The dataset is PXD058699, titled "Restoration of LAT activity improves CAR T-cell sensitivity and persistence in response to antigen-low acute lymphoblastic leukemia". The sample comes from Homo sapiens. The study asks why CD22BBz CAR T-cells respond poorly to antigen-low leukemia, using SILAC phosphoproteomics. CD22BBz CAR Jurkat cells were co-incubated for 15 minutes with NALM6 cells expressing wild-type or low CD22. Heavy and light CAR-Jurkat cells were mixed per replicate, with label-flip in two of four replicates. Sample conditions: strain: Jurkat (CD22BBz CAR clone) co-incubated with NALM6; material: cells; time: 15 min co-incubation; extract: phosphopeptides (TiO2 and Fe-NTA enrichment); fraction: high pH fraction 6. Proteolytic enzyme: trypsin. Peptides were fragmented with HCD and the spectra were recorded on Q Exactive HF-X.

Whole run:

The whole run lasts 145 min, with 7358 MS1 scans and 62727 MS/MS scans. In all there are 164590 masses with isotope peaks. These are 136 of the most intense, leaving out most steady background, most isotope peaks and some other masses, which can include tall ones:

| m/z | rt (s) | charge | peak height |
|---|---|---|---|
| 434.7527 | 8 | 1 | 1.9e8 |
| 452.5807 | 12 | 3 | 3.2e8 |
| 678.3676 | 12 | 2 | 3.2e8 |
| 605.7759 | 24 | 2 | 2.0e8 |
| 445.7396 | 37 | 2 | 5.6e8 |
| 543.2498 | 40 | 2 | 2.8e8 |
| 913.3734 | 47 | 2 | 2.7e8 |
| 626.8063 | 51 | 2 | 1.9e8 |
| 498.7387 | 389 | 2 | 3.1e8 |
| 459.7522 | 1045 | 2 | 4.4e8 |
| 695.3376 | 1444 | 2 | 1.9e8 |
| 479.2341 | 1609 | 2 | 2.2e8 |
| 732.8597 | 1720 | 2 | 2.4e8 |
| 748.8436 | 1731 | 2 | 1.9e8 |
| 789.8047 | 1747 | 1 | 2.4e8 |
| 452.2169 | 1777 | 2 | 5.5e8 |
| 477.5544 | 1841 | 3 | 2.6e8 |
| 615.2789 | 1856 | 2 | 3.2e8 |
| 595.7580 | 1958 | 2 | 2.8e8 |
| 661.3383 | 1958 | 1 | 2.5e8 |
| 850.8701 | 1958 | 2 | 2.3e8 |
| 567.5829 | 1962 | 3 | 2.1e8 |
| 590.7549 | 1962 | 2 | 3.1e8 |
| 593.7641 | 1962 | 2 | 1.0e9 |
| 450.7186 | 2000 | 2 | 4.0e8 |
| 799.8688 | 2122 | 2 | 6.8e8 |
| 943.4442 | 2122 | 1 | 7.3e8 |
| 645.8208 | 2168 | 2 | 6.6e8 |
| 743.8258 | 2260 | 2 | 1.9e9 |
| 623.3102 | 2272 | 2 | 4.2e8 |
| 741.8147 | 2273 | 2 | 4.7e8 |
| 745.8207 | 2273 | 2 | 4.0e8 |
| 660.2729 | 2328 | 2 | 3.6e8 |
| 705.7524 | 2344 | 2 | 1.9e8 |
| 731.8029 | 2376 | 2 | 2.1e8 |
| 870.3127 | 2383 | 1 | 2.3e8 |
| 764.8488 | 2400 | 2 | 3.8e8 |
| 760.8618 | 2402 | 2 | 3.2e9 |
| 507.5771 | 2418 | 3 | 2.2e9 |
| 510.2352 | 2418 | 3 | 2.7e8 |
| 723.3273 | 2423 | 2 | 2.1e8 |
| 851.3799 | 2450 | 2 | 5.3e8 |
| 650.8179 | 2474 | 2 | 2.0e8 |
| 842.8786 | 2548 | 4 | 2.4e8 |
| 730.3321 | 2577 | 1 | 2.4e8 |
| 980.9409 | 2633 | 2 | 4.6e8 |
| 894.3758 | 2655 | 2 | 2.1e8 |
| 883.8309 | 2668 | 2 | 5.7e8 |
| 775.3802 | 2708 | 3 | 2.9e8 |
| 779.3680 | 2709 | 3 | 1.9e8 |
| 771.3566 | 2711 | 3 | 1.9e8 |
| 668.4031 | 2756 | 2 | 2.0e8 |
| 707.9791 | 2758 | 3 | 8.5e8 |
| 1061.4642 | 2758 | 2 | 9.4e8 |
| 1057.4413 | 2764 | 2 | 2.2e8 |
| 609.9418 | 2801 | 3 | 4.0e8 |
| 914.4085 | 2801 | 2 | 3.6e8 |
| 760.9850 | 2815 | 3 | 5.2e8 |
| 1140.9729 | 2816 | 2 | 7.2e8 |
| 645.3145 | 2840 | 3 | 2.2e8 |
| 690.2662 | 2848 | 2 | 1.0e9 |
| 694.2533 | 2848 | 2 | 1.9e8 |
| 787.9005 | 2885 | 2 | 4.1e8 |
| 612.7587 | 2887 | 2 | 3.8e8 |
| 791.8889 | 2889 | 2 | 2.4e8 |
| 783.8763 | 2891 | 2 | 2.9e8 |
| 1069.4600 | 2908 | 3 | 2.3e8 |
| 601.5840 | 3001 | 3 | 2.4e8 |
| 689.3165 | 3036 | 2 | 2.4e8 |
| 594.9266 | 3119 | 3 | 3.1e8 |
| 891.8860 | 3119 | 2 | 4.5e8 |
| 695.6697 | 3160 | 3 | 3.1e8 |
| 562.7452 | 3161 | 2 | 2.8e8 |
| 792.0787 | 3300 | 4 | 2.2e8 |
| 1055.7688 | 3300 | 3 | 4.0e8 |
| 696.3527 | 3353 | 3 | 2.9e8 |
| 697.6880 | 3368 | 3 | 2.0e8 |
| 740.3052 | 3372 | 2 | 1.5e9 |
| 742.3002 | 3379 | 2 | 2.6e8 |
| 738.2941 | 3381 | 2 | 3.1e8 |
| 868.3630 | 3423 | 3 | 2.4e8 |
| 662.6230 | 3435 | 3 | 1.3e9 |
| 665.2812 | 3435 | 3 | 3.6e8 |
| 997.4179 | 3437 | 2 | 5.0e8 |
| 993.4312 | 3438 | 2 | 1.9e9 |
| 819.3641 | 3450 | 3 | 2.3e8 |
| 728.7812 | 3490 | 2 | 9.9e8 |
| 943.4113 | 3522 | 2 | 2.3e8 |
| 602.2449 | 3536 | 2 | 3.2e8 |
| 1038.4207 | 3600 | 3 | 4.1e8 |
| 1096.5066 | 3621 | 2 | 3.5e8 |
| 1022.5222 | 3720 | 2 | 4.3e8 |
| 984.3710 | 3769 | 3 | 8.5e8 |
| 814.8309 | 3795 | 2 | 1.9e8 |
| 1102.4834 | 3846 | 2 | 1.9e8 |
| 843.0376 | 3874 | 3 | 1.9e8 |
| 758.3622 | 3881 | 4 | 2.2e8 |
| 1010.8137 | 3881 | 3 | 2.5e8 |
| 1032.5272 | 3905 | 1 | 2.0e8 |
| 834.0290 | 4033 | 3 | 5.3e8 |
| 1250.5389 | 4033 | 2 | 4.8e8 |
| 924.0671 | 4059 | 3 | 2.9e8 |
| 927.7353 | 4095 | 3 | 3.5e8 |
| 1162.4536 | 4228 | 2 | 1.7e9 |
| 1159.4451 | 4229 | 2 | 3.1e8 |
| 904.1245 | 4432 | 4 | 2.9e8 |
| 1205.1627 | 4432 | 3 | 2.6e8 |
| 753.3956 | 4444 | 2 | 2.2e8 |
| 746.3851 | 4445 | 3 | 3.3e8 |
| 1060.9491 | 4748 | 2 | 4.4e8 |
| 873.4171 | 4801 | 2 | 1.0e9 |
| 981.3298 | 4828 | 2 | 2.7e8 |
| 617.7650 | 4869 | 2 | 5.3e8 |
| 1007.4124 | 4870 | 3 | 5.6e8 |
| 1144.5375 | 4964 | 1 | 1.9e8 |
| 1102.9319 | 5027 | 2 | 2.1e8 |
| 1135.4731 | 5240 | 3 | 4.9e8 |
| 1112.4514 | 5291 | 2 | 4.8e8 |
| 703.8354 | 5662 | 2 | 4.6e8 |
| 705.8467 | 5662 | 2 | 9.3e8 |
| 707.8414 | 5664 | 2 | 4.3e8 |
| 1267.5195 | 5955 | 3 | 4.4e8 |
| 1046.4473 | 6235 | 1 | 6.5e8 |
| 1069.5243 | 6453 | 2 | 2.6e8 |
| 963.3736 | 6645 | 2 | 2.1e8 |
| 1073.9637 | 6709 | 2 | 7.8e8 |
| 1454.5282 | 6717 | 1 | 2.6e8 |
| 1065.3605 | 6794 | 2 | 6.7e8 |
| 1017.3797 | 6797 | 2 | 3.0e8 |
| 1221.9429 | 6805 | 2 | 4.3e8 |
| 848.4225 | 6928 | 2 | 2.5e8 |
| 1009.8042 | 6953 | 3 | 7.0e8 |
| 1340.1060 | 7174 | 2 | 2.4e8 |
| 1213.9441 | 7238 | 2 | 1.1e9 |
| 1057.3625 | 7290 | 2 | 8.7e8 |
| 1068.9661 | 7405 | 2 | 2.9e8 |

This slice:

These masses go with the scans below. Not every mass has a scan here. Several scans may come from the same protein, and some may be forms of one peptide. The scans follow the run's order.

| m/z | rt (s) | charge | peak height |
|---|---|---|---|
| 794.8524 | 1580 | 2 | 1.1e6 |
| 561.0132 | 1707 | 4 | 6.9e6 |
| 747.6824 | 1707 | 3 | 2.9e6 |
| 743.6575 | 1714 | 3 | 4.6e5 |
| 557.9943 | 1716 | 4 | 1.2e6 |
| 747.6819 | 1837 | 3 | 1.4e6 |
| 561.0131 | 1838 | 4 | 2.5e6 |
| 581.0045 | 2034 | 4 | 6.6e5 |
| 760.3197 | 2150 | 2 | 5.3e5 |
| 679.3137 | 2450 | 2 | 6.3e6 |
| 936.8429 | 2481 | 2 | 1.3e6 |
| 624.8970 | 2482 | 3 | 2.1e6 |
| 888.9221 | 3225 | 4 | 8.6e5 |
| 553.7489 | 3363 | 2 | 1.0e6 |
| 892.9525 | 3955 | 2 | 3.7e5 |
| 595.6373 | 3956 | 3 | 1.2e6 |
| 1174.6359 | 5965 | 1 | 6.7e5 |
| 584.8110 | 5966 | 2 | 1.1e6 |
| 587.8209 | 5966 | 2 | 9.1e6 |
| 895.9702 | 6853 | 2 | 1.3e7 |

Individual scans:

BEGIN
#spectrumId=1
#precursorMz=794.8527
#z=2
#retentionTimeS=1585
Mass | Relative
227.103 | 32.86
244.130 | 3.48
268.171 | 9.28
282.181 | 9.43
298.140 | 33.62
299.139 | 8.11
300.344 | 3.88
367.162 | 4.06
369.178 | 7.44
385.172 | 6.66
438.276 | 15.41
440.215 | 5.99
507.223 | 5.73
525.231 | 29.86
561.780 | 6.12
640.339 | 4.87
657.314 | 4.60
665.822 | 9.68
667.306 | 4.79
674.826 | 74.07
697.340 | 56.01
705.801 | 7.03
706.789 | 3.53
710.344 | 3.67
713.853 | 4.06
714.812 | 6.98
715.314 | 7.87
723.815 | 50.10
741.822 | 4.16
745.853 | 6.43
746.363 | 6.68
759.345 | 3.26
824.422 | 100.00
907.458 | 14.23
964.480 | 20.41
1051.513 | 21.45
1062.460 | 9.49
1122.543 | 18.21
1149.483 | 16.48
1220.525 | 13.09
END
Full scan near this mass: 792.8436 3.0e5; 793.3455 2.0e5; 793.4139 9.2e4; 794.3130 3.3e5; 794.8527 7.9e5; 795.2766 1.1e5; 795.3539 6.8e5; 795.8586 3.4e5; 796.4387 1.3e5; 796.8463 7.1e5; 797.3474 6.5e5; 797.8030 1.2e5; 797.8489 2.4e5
What each peak is: {"268.171": "y2", "438.276": "y4", "640.339": "y6", "824.422": "y8", "1062.460": "y10", "1149.483": "y11", "1220.525": "y12", "723.815": "y14++", "759.345": "y15++", "369.178": "b4", "440.215": "b5", "710.344": "y7-NH3", "907.458": "y9-H3PO4", "964.480": "y10-H3PO4", "1051.513": "y11-H3PO4", "1122.543": "y12-H3PO4", "561.780": "y12-H3PO4++", "674.826": "y14-H3PO4++", "714.812": "y14-H2O++", "667.306": "b8-H3PO4", "745.853": "precursor-H3PO4++", "227.103": "int PE", "298.140": "int APE", "385.172": "int PEAS", "715.314": "y14-H2O++ isotope"}
Possible identities:
1. AAPEASGT(+79.97)PSSDAVSR(+6.02) (prob. 99%)
Protein: Coronin-1A (CORO1A, P31146)

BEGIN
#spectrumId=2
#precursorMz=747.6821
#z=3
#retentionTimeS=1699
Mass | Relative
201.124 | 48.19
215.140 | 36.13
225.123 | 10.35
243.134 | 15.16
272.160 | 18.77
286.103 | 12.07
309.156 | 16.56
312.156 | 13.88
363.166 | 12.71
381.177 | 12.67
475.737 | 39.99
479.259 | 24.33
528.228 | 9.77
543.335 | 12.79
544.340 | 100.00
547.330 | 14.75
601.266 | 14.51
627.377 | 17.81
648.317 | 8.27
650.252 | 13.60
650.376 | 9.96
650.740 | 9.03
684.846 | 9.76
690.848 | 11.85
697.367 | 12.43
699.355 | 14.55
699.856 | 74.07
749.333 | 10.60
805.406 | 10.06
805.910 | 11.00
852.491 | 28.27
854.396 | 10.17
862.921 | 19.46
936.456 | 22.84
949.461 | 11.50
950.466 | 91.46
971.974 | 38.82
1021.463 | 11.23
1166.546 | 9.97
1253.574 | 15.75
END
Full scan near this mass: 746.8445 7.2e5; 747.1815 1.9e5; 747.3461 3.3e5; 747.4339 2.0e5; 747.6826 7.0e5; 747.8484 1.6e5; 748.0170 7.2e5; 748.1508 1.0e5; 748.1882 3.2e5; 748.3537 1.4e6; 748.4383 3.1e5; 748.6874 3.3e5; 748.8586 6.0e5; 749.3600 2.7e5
What each peak is: {"479.259": "y4", "854.396": "y14++", "201.124": "b2", "272.160": "b3", "697.367": "y12-H3PO4++", "805.406": "y14-H3PO4++", "862.921": "y15-H3PO4++", "936.456": "y16-H3PO4++", "971.974": "y17-H3PO4++", "805.910": "y14-H3PO4++ isotope"}
Possible identities:
1. SLAFDSEHS(+79.97)ADEK(+4.03)EK(+4.03)PC(+57.02)AK(+4.03) (prob. 85%)
Protein: Histone-lysine N-methyltransferase, H3 lysine-36 specific (NSD1, Q96L73)

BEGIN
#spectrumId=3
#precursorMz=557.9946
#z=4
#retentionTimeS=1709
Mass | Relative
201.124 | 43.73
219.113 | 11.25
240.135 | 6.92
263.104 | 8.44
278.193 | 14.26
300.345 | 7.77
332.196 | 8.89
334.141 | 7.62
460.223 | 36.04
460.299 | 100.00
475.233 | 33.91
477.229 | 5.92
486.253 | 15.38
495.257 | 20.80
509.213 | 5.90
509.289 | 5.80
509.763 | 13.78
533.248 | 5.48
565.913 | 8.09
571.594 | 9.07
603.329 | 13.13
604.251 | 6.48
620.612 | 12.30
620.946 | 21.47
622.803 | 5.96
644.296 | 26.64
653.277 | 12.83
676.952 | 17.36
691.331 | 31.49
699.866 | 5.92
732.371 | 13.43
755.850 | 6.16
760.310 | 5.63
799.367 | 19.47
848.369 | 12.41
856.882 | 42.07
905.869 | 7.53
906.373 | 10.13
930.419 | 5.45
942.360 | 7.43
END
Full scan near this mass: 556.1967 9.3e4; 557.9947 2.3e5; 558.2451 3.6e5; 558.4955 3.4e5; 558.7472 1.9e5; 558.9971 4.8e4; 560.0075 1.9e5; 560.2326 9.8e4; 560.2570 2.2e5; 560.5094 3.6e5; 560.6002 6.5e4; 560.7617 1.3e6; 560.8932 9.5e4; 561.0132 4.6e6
What each peak is: {"475.233": "y4", "603.329": "y5", "732.371": "y6", "495.257": "y8++", "848.369": "y14++", "565.913": "y14+++", "905.869": "y15++", "604.251": "y15+++", "653.277": "y16+++", "676.952": "y17+++", "201.124": "b2", "486.253": "y8-H2O++", "622.803": "y11-H3PO4++", "691.331": "y12-H3PO4++", "755.850": "y13-H3PO4++", "799.367": "y14-H3PO4++", "856.882": "y15-H3PO4++", "930.419": "y16-H3PO4++", "219.113": "int AF", "263.104": "int FD", "332.196": "int LAF", "334.141": "int AFD", "906.373": "y15++ isotope"}
Possible identities:
1. SLAFDSEHS(+79.97)ADEKEKPC(+57.02)AK (prob. 99%)
Protein: Histone-lysine N-methyltransferase, H3 lysine-36 specific (NSD1, Q96L73)

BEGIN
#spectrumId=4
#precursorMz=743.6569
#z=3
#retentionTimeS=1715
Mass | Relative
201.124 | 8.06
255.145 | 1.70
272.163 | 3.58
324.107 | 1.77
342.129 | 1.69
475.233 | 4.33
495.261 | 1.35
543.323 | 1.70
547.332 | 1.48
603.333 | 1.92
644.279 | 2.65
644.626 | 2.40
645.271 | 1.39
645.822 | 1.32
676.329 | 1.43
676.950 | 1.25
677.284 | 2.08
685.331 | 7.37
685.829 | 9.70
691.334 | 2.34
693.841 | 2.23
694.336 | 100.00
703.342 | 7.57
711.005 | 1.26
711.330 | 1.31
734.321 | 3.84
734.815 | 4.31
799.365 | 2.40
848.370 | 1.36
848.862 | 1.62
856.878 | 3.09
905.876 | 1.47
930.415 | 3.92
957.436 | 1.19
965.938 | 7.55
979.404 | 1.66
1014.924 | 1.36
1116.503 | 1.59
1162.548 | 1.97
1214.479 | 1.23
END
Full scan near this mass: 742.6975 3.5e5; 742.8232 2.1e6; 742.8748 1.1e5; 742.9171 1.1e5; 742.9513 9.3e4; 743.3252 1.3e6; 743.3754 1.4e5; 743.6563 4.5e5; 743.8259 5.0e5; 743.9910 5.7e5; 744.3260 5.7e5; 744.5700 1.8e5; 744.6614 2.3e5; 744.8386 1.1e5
Same neutral mass as scan 3, at another charge and at about the same time. The peaks in common include scan 3's b2, y4, y5, y8++, y14++, y15++ and y17+++.
What each peak is: {"475.233": "y4", "603.333": "y5", "495.261": "y8++", "848.370": "y14++", "905.876": "y15++", "979.404": "y16++", "1014.924": "y17++", "676.950": "y17+++", "201.124": "b2", "272.163": "b3", "691.334": "y12-H3PO4++", "799.365": "y14-H3PO4++", "856.878": "y15-H3PO4++", "930.415": "y16-H3PO4++", "965.938": "y17-H3PO4++", "957.436": "b17-H3PO4++", "711.005": "precursor-H3PO4+++", "677.284": "y17+++ isotope"}
Possible identities:
1. SLAFDSEHS(+79.97)ADEKEKPC(+57.02)AK (prob. 95%)
2. SLAFDS(+79.97)EHSADEKEKPC(+57.02)AK (prob. 5%)
The fragments leave the site open.
Protein: Histone-lysine N-methyltransferase, H3 lysine-36 specific (NSD1, Q96L73)

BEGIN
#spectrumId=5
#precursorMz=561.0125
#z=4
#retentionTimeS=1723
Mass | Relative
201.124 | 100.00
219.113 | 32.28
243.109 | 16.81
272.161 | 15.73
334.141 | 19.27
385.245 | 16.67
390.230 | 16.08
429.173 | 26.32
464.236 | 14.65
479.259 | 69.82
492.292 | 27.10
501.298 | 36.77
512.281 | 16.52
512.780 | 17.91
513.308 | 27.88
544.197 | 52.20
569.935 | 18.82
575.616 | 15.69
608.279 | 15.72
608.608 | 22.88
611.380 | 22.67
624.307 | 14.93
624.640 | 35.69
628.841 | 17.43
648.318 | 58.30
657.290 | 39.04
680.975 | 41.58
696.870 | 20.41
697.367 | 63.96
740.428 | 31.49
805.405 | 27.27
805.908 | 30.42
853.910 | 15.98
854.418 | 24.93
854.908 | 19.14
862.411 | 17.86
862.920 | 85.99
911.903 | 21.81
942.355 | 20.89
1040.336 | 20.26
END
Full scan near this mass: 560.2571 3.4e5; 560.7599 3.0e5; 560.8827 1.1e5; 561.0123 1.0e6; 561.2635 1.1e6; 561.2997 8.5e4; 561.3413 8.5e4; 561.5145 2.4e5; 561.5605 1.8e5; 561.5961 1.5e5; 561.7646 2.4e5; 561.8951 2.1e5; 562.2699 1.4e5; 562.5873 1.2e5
The same neutral mass as scan 2, at another charge and at about the same time. Recurring here: scan 2's b2, b3 and y4.
What each peak is: {"479.259": "y4", "611.380": "y5", "740.428": "y6", "501.298": "y8++", "569.935": "y14+++", "911.903": "y15++", "608.279": "y15+++", "657.290": "y16+++", "680.975": "y17+++", "201.124": "b2", "272.161": "b3", "492.292": "y8-H2O++", "628.841": "y11-H3PO4++", "697.367": "y12-H3PO4++", "805.405": "y14-H3PO4++", "862.920": "y15-H3PO4++", "219.113": "int AF", "334.141": "int AFD", "608.608": "y15+++ isotope", "805.908": "y14-H3PO4++ isotope"}
Possible identities:
1. SLAFDSEHS(+79.97)ADEK(+4.03)EK(+4.03)PC(+57.02)AK(+4.03) (prob. 90%)
Protein: Histone-lysine N-methyltransferase, H3 lysine-36 specific (NSD1, Q96L73)

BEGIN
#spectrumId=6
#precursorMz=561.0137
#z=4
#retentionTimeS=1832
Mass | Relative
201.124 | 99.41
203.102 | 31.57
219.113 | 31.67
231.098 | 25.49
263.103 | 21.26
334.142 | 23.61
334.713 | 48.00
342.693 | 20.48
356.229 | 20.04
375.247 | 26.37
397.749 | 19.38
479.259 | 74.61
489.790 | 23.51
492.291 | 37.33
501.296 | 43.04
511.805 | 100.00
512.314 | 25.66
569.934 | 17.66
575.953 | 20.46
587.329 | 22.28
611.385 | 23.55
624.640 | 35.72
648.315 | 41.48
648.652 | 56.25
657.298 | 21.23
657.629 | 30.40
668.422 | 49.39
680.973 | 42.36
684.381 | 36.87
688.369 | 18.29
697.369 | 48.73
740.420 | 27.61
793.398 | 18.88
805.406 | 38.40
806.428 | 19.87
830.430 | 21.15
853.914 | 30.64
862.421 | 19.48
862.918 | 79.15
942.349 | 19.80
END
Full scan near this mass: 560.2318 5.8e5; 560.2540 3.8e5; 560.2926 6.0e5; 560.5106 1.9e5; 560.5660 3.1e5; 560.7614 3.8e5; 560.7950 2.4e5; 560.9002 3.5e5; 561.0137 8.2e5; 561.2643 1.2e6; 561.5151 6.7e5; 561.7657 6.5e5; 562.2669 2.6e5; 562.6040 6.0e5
Same precursor as scan 5, but 2 min later. Recurring here: scan 5's b2, y4, y5, y6, y8++, y14+++, y16+++ and y17+++.
What each peak is: {"479.259": "y4", "611.385": "y5", "740.420": "y6", "501.296": "y8++", "569.934": "y14+++", "657.298": "y16+++", "680.973": "y17+++", "201.124": "b2", "492.291": "y8-H2O++", "697.369": "y12-H3PO4++", "805.406": "y14-H3PO4++", "862.918": "y15-H3PO4++", "334.142": "int AFD", "657.629": "y16+++ isotope"}
Possible identities:
1. SLAFDSEHS(+79.97)ADEK(+4.03)EK(+4.03)PC(+57.02)AK(+4.03) (prob. 95%)
Protein: Histone-lysine N-methyltransferase, H3 lysine-36 specific (NSD1, Q96L73)

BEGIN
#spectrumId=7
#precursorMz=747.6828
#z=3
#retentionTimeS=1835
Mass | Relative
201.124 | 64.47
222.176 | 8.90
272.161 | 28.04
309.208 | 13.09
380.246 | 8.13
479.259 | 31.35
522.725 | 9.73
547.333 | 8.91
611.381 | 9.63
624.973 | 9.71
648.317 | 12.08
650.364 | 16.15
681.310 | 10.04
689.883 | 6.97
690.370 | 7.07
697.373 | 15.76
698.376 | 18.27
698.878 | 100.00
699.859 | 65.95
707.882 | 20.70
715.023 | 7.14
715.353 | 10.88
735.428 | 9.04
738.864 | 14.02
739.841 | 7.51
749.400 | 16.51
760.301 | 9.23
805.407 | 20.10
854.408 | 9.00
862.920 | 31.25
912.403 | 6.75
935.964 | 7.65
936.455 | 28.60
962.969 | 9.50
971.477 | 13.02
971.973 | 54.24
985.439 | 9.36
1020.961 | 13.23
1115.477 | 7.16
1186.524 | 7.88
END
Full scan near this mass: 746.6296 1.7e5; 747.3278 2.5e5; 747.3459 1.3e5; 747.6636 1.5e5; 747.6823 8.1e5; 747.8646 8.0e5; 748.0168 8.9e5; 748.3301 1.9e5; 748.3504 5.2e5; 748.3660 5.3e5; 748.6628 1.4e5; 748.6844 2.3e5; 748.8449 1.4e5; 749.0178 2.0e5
Same neutral mass as scan 6, in a different charge state and at about the same time. Recurring here: scan 6's b2, y4 and y5.
What each peak is: {"222.176": "y2", "479.259": "y4", "611.381": "y5", "985.439": "y16++", "1020.961": "y17++", "201.124": "b2", "272.161": "b3", "697.373": "y12-H3PO4++", "805.407": "y14-H3PO4++", "862.920": "y15-H3PO4++", "936.455": "y16-H3PO4++", "971.973": "y17-H3PO4++", "715.023": "precursor-H3PO4+++", "715.353": "precursor-H3PO4+++ isotope"}
Possible identities:
1. SLAFDSEHS(+79.97)ADEK(+4.03)EK(+4.03)PC(+57.02)AK(+4.03) (prob. 85%)
Protein: Histone-lysine N-methyltransferase, H3 lysine-36 specific (NSD1, Q96L73)

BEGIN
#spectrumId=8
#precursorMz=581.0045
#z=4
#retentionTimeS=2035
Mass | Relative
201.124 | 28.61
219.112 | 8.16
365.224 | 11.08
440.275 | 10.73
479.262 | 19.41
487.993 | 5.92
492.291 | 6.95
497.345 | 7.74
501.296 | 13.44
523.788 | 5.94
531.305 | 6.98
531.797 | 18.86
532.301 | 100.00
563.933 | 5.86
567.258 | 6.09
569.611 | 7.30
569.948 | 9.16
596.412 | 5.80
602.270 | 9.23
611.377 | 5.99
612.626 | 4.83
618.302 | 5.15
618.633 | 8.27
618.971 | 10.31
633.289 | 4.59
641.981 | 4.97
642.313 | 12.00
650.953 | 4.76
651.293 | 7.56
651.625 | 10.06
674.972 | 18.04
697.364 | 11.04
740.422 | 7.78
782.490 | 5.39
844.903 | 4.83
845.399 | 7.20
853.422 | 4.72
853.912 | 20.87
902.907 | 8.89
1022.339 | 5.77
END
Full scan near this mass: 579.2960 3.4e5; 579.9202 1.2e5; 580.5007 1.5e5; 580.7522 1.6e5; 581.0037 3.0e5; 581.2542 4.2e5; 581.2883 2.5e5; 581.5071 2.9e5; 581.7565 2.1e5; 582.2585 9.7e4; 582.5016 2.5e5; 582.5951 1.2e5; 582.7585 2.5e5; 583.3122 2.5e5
Against scan 7, the neutral mass is about 79.96 Da heavier. Shared peaks include that scan's b2, y4 and y5.
What each peak is: {"479.262": "y4", "611.377": "y5", "740.422": "y6", "501.296": "y8++", "201.124": "b2", "492.291": "y8-H2O++", "697.364": "y12-H3PO4++", "902.907": "y15-H3PO4++"}
Possible identities:
1. SLAFDS(+79.97)EHS(+79.97)ADEK(+4.03)EK(+4.03)PC(+57.02)AK(+4.03) (prob. 90%)
Protein: Histone-lysine N-methyltransferase, H3 lysine-36 specific (NSD1, Q96L73)

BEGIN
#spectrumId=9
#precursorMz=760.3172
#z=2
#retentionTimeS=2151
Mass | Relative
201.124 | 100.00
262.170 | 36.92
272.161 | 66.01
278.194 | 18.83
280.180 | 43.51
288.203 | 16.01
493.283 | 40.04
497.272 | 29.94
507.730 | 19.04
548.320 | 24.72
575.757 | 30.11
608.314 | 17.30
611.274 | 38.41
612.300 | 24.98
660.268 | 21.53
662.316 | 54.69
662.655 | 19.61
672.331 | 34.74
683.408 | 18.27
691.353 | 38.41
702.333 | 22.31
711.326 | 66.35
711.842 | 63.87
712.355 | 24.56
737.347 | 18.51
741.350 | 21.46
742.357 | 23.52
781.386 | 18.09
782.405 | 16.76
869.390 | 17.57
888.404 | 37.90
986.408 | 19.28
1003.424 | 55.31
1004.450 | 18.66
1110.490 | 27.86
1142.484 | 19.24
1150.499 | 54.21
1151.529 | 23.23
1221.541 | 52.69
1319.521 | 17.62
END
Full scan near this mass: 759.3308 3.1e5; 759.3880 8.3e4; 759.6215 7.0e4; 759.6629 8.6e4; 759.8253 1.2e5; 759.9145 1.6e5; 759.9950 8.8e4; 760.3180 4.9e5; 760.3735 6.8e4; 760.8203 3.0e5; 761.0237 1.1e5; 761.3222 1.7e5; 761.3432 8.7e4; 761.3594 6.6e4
Compared with scan 7, the neutral mass is about 721.41 Da lighter. Shared peaks include that scan's b2 and b3. Moved by the same mass, divided by the ion's charge: scan 7's y17++ to 660.268 (y11++ here).
What each peak is: {"280.180": "y2", "1319.521": "y11", "660.268": "y11++", "201.124": "b2", "272.161": "b3", "262.170": "y2-H2O", "672.331": "y6-H3PO4", "888.404": "y8-H3PO4", "1003.424": "y9-H3PO4", "1150.499": "y10-H3PO4", "575.757": "y10-H3PO4++", "1221.541": "y11-H3PO4", "611.274": "y11-H3PO4++", "869.390": "b8-H2O", "1142.484": "b11-H3PO4", "711.326": "precursor-H3PO4++"}
Possible identities:
1. SLAFDSEHS(+79.97)ADEK(+4.03) (prob. 70%)
2. SLAFDS(+79.97)EHSADEK(+4.03) (prob. 30%)
The fragments leave the site open.
Protein: Histone-lysine N-methyltransferase, H3 lysine-36 specific (NSD1, Q96L73)

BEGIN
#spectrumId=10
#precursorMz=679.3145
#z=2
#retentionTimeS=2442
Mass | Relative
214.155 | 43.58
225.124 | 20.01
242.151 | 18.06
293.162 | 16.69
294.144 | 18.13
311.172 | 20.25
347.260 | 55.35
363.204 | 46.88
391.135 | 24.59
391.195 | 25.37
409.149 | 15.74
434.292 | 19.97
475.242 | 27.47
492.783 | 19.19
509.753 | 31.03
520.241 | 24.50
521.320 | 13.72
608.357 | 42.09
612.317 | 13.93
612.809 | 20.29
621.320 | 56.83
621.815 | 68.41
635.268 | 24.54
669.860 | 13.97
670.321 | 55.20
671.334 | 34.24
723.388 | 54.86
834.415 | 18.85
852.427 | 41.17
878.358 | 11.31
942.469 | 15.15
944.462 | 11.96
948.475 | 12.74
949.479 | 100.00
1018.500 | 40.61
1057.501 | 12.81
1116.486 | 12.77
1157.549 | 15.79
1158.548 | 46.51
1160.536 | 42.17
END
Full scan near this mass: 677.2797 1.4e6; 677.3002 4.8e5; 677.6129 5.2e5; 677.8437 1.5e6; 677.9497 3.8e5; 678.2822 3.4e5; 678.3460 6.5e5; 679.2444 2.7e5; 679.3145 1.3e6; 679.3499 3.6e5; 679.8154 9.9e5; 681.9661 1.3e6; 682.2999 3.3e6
What each peak is: {"347.260": "y3", "434.292": "y4", "521.320": "y5", "608.357": "y6", "723.388": "y7", "852.427": "y8", "949.479": "y9", "475.242": "y9++", "1116.486": "y10", "242.151": "b2", "409.149": "b3", "834.415": "y8-H2O", "1018.500": "y10-H3PO4", "509.753": "y10-H3PO4++", "225.124": "b2-NH3", "311.172": "b3-H3PO4", "391.135": "b3-H2O", "214.155": "a2"}
Possible identities:
1. QLS(+79.97)PEDSSSPVK(+4.03) (prob. 99%)
Protein: Structure-specific endonuclease subunit EME1 (EME1, Q96AY2)

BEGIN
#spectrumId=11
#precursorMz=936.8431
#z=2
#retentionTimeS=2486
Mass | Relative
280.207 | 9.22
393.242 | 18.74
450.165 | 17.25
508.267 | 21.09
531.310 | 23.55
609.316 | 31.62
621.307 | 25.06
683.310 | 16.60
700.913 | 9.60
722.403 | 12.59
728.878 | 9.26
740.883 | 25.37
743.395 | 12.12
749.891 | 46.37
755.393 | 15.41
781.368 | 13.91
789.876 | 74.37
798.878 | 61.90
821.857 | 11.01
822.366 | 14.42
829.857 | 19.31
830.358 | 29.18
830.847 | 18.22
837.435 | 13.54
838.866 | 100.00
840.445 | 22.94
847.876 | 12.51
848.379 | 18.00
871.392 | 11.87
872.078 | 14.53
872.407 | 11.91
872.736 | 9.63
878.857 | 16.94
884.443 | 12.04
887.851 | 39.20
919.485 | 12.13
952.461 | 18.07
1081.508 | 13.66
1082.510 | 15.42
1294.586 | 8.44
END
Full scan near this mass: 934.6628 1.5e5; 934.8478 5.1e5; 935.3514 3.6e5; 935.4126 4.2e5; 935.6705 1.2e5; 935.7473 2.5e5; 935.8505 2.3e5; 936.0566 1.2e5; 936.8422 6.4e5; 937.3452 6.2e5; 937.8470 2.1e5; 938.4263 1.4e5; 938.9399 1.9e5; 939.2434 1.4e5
What each peak is: {"393.242": "y3", "508.267": "y4", "609.316": "y5", "722.403": "y6", "837.435": "y7", "952.461": "y8", "1081.508": "y9", "887.851": "precursor-H3PO4++", "1082.510": "y9 isotope"}
Possible identities:
1. QAS(+79.97)DT(+79.97)EEDDITDNQK(+4.03) (prob. 99%)
Protein: Ubinuclein-2 (UBN2, Q6ZU65)

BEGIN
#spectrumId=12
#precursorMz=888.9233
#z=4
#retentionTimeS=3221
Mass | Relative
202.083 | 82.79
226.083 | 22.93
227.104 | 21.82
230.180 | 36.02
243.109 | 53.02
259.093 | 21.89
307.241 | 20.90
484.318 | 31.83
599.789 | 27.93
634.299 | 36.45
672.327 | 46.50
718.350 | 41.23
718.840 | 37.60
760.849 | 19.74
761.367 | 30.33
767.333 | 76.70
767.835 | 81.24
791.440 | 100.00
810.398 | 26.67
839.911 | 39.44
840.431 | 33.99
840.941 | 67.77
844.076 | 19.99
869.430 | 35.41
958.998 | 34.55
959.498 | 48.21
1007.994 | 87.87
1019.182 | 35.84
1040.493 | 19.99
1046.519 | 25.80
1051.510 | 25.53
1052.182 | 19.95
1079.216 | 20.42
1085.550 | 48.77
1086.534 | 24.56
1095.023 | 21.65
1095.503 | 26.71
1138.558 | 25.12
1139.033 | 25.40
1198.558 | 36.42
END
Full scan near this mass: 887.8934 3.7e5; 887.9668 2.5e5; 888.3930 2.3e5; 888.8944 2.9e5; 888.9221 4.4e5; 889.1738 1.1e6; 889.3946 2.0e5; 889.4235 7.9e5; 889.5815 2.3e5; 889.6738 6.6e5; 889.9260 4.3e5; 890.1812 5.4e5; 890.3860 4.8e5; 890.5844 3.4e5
What each peak is: {"484.318": "y4", "1040.493": "y9", "760.849": "y14++", "1007.994": "y19++", "672.327": "y19+++", "1051.510": "y20++", "1095.023": "y21++", "1138.558": "y22++", "202.083": "b2", "634.299": "y5-NH3", "958.998": "y19-H3PO4++", "959.498": "y19-H3PO4++ isotope"}
Possible identities:
1. SNPTPK(+4.03)PTVS(+79.97)PSSSSPNALVAQGSHSSTNS(+79.97)PVHK(+4.03) (prob. 30%)
2. SNPTPK(+4.03)PTVS(+79.97)PSSSSPNALVAQGSHS(+79.97)STNSPVHK(+4.03) (prob. 5%)
3. SNPTPK(+4.03)PTVS(+79.97)PSSSSPNALVAQGSHSS(+79.97)TNSPVHK(+4.03) (prob. 5%)
The fragments leave the site open.
Protein: Ubinuclein-2 (UBN2, Q6ZU65), if the peptide is right

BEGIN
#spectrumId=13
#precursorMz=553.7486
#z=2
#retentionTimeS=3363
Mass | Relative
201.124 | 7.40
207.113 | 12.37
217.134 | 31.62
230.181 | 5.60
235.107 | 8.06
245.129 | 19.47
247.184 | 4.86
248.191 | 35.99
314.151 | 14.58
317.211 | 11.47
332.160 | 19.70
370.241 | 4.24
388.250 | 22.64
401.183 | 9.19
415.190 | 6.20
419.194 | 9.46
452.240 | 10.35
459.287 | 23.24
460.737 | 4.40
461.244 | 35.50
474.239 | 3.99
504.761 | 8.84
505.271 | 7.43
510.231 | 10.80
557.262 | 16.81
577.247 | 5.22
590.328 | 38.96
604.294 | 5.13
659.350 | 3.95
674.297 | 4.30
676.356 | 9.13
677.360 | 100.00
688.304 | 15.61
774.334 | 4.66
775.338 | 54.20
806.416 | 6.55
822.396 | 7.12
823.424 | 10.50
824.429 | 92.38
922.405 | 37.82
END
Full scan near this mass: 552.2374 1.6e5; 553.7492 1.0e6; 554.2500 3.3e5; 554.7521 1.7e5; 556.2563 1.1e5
What each peak is: {"248.191": "y2", "415.190": "y3", "557.262": "y5", "688.304": "y6", "775.338": "y7", "922.405": "y8", "510.231": "y9++", "332.160": "b3", "419.194": "b4", "230.181": "y2-H2O", "317.211": "y3-H3PO4", "388.250": "y4-H3PO4", "459.287": "y5-H3PO4", "590.328": "y6-H3PO4", "677.360": "y7-H3PO4", "824.429": "y8-H3PO4", "461.244": "y9-H3PO4++", "314.151": "b3-H2O", "401.183": "b4-H2O", "674.297": "b7-H2O", "504.761": "precursor-H3PO4++", "207.113": "int FS-CO", "217.134": "int PF-CO", "235.107": "int FS", "245.129": "int PF"}
Possible identities:
1. SPFSMAAS(+79.97)PK(+4.03) (prob. 99%)
Protein: Ubinuclein-2 (UBN2, Q6ZU65)

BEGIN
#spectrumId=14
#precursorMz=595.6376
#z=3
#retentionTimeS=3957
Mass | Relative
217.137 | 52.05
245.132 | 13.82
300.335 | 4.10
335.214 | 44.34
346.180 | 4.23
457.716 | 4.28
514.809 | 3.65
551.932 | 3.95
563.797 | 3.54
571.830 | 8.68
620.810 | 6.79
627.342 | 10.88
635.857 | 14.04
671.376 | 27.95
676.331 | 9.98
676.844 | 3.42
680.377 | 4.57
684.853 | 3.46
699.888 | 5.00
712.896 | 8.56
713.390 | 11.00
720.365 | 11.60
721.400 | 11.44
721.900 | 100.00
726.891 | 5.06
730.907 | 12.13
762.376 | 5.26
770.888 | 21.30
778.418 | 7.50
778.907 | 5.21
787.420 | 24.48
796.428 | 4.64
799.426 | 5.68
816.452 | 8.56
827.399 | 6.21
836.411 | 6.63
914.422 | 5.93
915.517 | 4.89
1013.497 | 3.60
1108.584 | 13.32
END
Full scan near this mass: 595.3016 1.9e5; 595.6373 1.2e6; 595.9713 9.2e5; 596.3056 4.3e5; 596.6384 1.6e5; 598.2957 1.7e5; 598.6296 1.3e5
What each peak is: {"335.214": "y3", "827.399": "y6", "914.422": "y7", "457.716": "y7++", "1013.497": "y8", "563.797": "y9++", "620.810": "y10++", "684.853": "y11++", "720.365": "y12++", "770.888": "y13++", "836.411": "y14++", "245.132": "b2", "346.180": "b3", "816.452": "y7-H3PO4", "915.517": "y8-H3PO4", "514.809": "y9-H3PO4++", "571.830": "y10-H3PO4++", "635.857": "y11-H3PO4++", "676.331": "y11-NH3++", "671.376": "y12-H3PO4++", "721.900": "y13-H3PO4++", "762.376": "y13-NH3++", "787.420": "y14-H3PO4++", "217.137": "a2"}
Possible identities:
1. LMTAQNLVSYR(+6.02)S(+79.97)PGR(+6.02) (prob. 95%)
Protein: Histone-lysine N-methyltransferase, H3 lysine-36 specific (NSD1, Q96L73)

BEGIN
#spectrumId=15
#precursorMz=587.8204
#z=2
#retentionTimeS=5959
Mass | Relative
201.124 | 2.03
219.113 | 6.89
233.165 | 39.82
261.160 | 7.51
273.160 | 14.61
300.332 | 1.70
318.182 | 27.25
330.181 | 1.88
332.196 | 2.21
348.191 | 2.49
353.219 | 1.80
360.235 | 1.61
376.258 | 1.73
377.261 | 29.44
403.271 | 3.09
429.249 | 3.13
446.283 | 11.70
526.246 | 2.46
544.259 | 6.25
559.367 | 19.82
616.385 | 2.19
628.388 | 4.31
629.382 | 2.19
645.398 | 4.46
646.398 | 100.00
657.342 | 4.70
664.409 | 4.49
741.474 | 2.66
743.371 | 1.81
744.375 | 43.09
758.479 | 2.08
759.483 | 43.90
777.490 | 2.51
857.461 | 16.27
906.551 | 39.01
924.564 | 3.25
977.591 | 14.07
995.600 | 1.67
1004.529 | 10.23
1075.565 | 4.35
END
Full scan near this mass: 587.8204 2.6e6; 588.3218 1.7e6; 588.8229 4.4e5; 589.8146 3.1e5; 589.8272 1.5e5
What each peak is: {"377.261": "y3", "544.259": "y4", "657.342": "y5", "744.375": "y6", "857.461": "y7", "1004.529": "y8", "1075.565": "y9", "318.182": "b3", "360.235": "y3-NH3", "446.283": "y4-H3PO4", "526.246": "y4-H2O", "559.367": "y5-H3PO4", "646.398": "y6-H3PO4", "759.483": "y7-H3PO4", "906.551": "y8-H3PO4", "977.591": "y9-H3PO4", "201.124": "int IS", "219.113": "int AF", "233.165": "int FI-CO", "261.160": "int FI", "330.181": "int FIS-H2O", "332.196": "int AFI", "348.191": "int FIS"}
Possible identities:
1. VAFISLS(+79.97)PVR(+6.02) (prob. 99%)
Protein: Ubinuclein-2 (UBN2, Q6ZU65)

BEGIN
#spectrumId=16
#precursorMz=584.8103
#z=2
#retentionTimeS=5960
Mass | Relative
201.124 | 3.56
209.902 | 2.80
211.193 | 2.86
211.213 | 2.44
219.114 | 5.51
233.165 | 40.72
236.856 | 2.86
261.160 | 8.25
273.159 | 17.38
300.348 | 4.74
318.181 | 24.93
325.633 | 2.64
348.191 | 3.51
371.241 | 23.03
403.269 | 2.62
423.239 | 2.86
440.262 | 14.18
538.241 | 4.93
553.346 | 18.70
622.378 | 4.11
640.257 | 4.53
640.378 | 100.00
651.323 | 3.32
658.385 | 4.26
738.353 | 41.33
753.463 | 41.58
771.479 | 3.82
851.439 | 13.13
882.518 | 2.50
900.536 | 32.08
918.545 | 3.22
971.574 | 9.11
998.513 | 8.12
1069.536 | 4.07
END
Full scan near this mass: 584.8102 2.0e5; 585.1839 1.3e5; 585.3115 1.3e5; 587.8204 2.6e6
Against scan 15, this peptide measures about 6.02 Da lighter. The peaks in common include scan 15's b3. Shifted by that mass: that scan's y3 to 371.241, y4 to 538.241, y5 to 651.323, y6 to 738.353, y7 to 851.439.
What each peak is: {"371.241": "y3", "538.241": "y4", "651.323": "y5", "738.353": "y6", "851.439": "y7", "998.513": "y8", "1069.536": "y9", "318.181": "b3", "440.262": "y4-H3PO4", "553.346": "y5-H3PO4", "640.378": "y6-H3PO4", "753.463": "y7-H3PO4", "900.536": "y8-H3PO4", "971.574": "y9-H3PO4", "201.124": "int IS", "219.114": "int AF", "233.165": "int FI-CO", "261.160": "int FI", "348.191": "int FIS"}
Possible identities:
1. VAFISLS(+79.97)PVR (prob. 99%)
Protein: Ubinuclein-2 (UBN2, Q6ZU65)

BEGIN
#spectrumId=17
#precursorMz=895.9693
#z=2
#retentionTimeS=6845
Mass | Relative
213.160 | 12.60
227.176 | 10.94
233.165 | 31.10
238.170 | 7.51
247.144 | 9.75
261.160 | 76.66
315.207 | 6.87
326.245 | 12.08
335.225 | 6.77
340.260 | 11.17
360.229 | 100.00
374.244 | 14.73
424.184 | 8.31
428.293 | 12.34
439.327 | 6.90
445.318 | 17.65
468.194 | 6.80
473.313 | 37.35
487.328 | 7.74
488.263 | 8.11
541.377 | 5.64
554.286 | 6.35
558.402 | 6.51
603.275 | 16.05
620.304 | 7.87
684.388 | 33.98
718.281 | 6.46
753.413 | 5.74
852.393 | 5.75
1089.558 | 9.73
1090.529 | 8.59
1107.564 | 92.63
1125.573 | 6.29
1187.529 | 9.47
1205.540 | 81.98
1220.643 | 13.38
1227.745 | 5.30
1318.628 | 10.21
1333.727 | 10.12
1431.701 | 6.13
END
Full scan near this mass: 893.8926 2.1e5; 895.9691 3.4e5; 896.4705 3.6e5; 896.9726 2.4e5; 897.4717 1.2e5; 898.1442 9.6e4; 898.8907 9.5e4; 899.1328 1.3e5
What each peak is: {"238.170": "y2", "488.263": "y4", "684.388": "y6", "1205.540": "y10", "603.275": "y10++", "1318.628": "y11", "1431.701": "y12", "261.160": "b2", "360.229": "b3", "473.313": "b4", "753.413": "y7-H3PO4", "1187.529": "y10-H2O", "554.286": "y10-H3PO4++", "1220.643": "y11-H3PO4", "1333.727": "y12-H3PO4", "1090.529": "b9-NH3", "233.165": "a2", "445.318": "a4", "213.160": "int VL", "227.176": "int LL", "247.144": "int FV", "326.245": "int VLL", "718.281": "int PEQS(+79.97)PV"}
Possible identities:
1. LFVLLPEQS(+79.97)PVSYSK(+4.03) (prob. 55%)
2. LFVLLPEQSPVS(+79.97)YSK(+4.03) (prob. 35%)
3. LFVLLPEQSPVSYS(+79.97)K(+4.03) (prob. 5%)
The fragments leave the site open.
Protein: Ubiquitin carboxyl-terminal hydrolase 47 (USP47, Q96K76)

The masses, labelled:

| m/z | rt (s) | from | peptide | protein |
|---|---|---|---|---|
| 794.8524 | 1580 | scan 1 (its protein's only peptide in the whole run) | AAPEASGT(+79.97)PSSDAVSR(+6.02) | CORO1A (rests on one peptide) |
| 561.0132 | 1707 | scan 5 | SLAFDSEHS(+79.97)ADEK(+4.03)EK(+4.03)PC(+57.02)AK(+4.03) | NSD1 |
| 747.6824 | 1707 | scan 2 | SLAFDSEHS(+79.97)ADEK(+4.03)EK(+4.03)PC(+57.02)AK(+4.03) | NSD1 |
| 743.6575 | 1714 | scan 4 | SLAFDSEHS(+79.97)ADEKEKPC(+57.02)AK (site uncertain) | NSD1 |
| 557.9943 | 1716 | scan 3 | SLAFDSEHS(+79.97)ADEKEKPC(+57.02)AK | NSD1 |
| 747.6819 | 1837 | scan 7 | SLAFDSEHS(+79.97)ADEK(+4.03)EK(+4.03)PC(+57.02)AK(+4.03) | NSD1 |
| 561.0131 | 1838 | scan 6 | SLAFDSEHS(+79.97)ADEK(+4.03)EK(+4.03)PC(+57.02)AK(+4.03) | NSD1 |
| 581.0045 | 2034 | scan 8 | SLAFDS(+79.97)EHS(+79.97)ADEK(+4.03)EK(+4.03)PC(+57.02)AK(+4.03) | NSD1 |
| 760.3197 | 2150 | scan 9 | SLAFDSEHS(+79.97)ADEK(+4.03) (site uncertain) | NSD1 |
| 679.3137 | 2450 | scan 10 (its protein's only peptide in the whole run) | QLS(+79.97)PEDSSSPVK(+4.03) | EME1 (rests on one peptide) |
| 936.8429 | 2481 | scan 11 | QAS(+79.97)DT(+79.97)EEDDITDNQK(+4.03) | UBN2 |
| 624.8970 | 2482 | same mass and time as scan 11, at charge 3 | QAS(+79.97)DT(+79.97)EEDDITDNQK(+4.03) | UBN2 |
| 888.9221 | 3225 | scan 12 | SNPTPK(+4.03)PTVS(+79.97)PSSSSPNALVAQGSHSSTNS(+79.97)PVHK(+4.03) (only a guess) | UBN2, if the peptide is right |
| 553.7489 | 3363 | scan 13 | SPFSMAAS(+79.97)PK(+4.03) | UBN2 |
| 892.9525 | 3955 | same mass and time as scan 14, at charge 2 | LMTAQNLVSYR(+6.02)S(+79.97)PGR(+6.02) | NSD1 |
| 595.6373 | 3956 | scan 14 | LMTAQNLVSYR(+6.02)S(+79.97)PGR(+6.02) | NSD1 |
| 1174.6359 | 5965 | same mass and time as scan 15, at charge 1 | VAFISLS(+79.97)PVR(+6.02) | UBN2 |
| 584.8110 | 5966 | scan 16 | VAFISLS(+79.97)PVR | UBN2 |
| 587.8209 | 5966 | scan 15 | VAFISLS(+79.97)PVR(+6.02) | UBN2 |
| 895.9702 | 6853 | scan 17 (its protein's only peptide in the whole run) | LFVLLPEQS(+79.97)PVSYSK(+4.03) (site uncertain) | USP47 (rests on one peptide) |

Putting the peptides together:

- Scans 2, 3, 4, 5, 6, 7, 8, 9 and 14: 3 peptides of Histone-lysine N-methyltransferase, H3 lysine-36 specific (NSD1, Q96L73). These scans cover residues 478-496 and 927-941 of its 2696 residues.
- Scans 11, 13, 15 and 16: 3 peptides of Ubinuclein-2 (UBN2, Q6ZU65). These scans cover residues 7-16, 248-262 and 1029-1038 of its 1347 residues. Scan 12 may belong here too.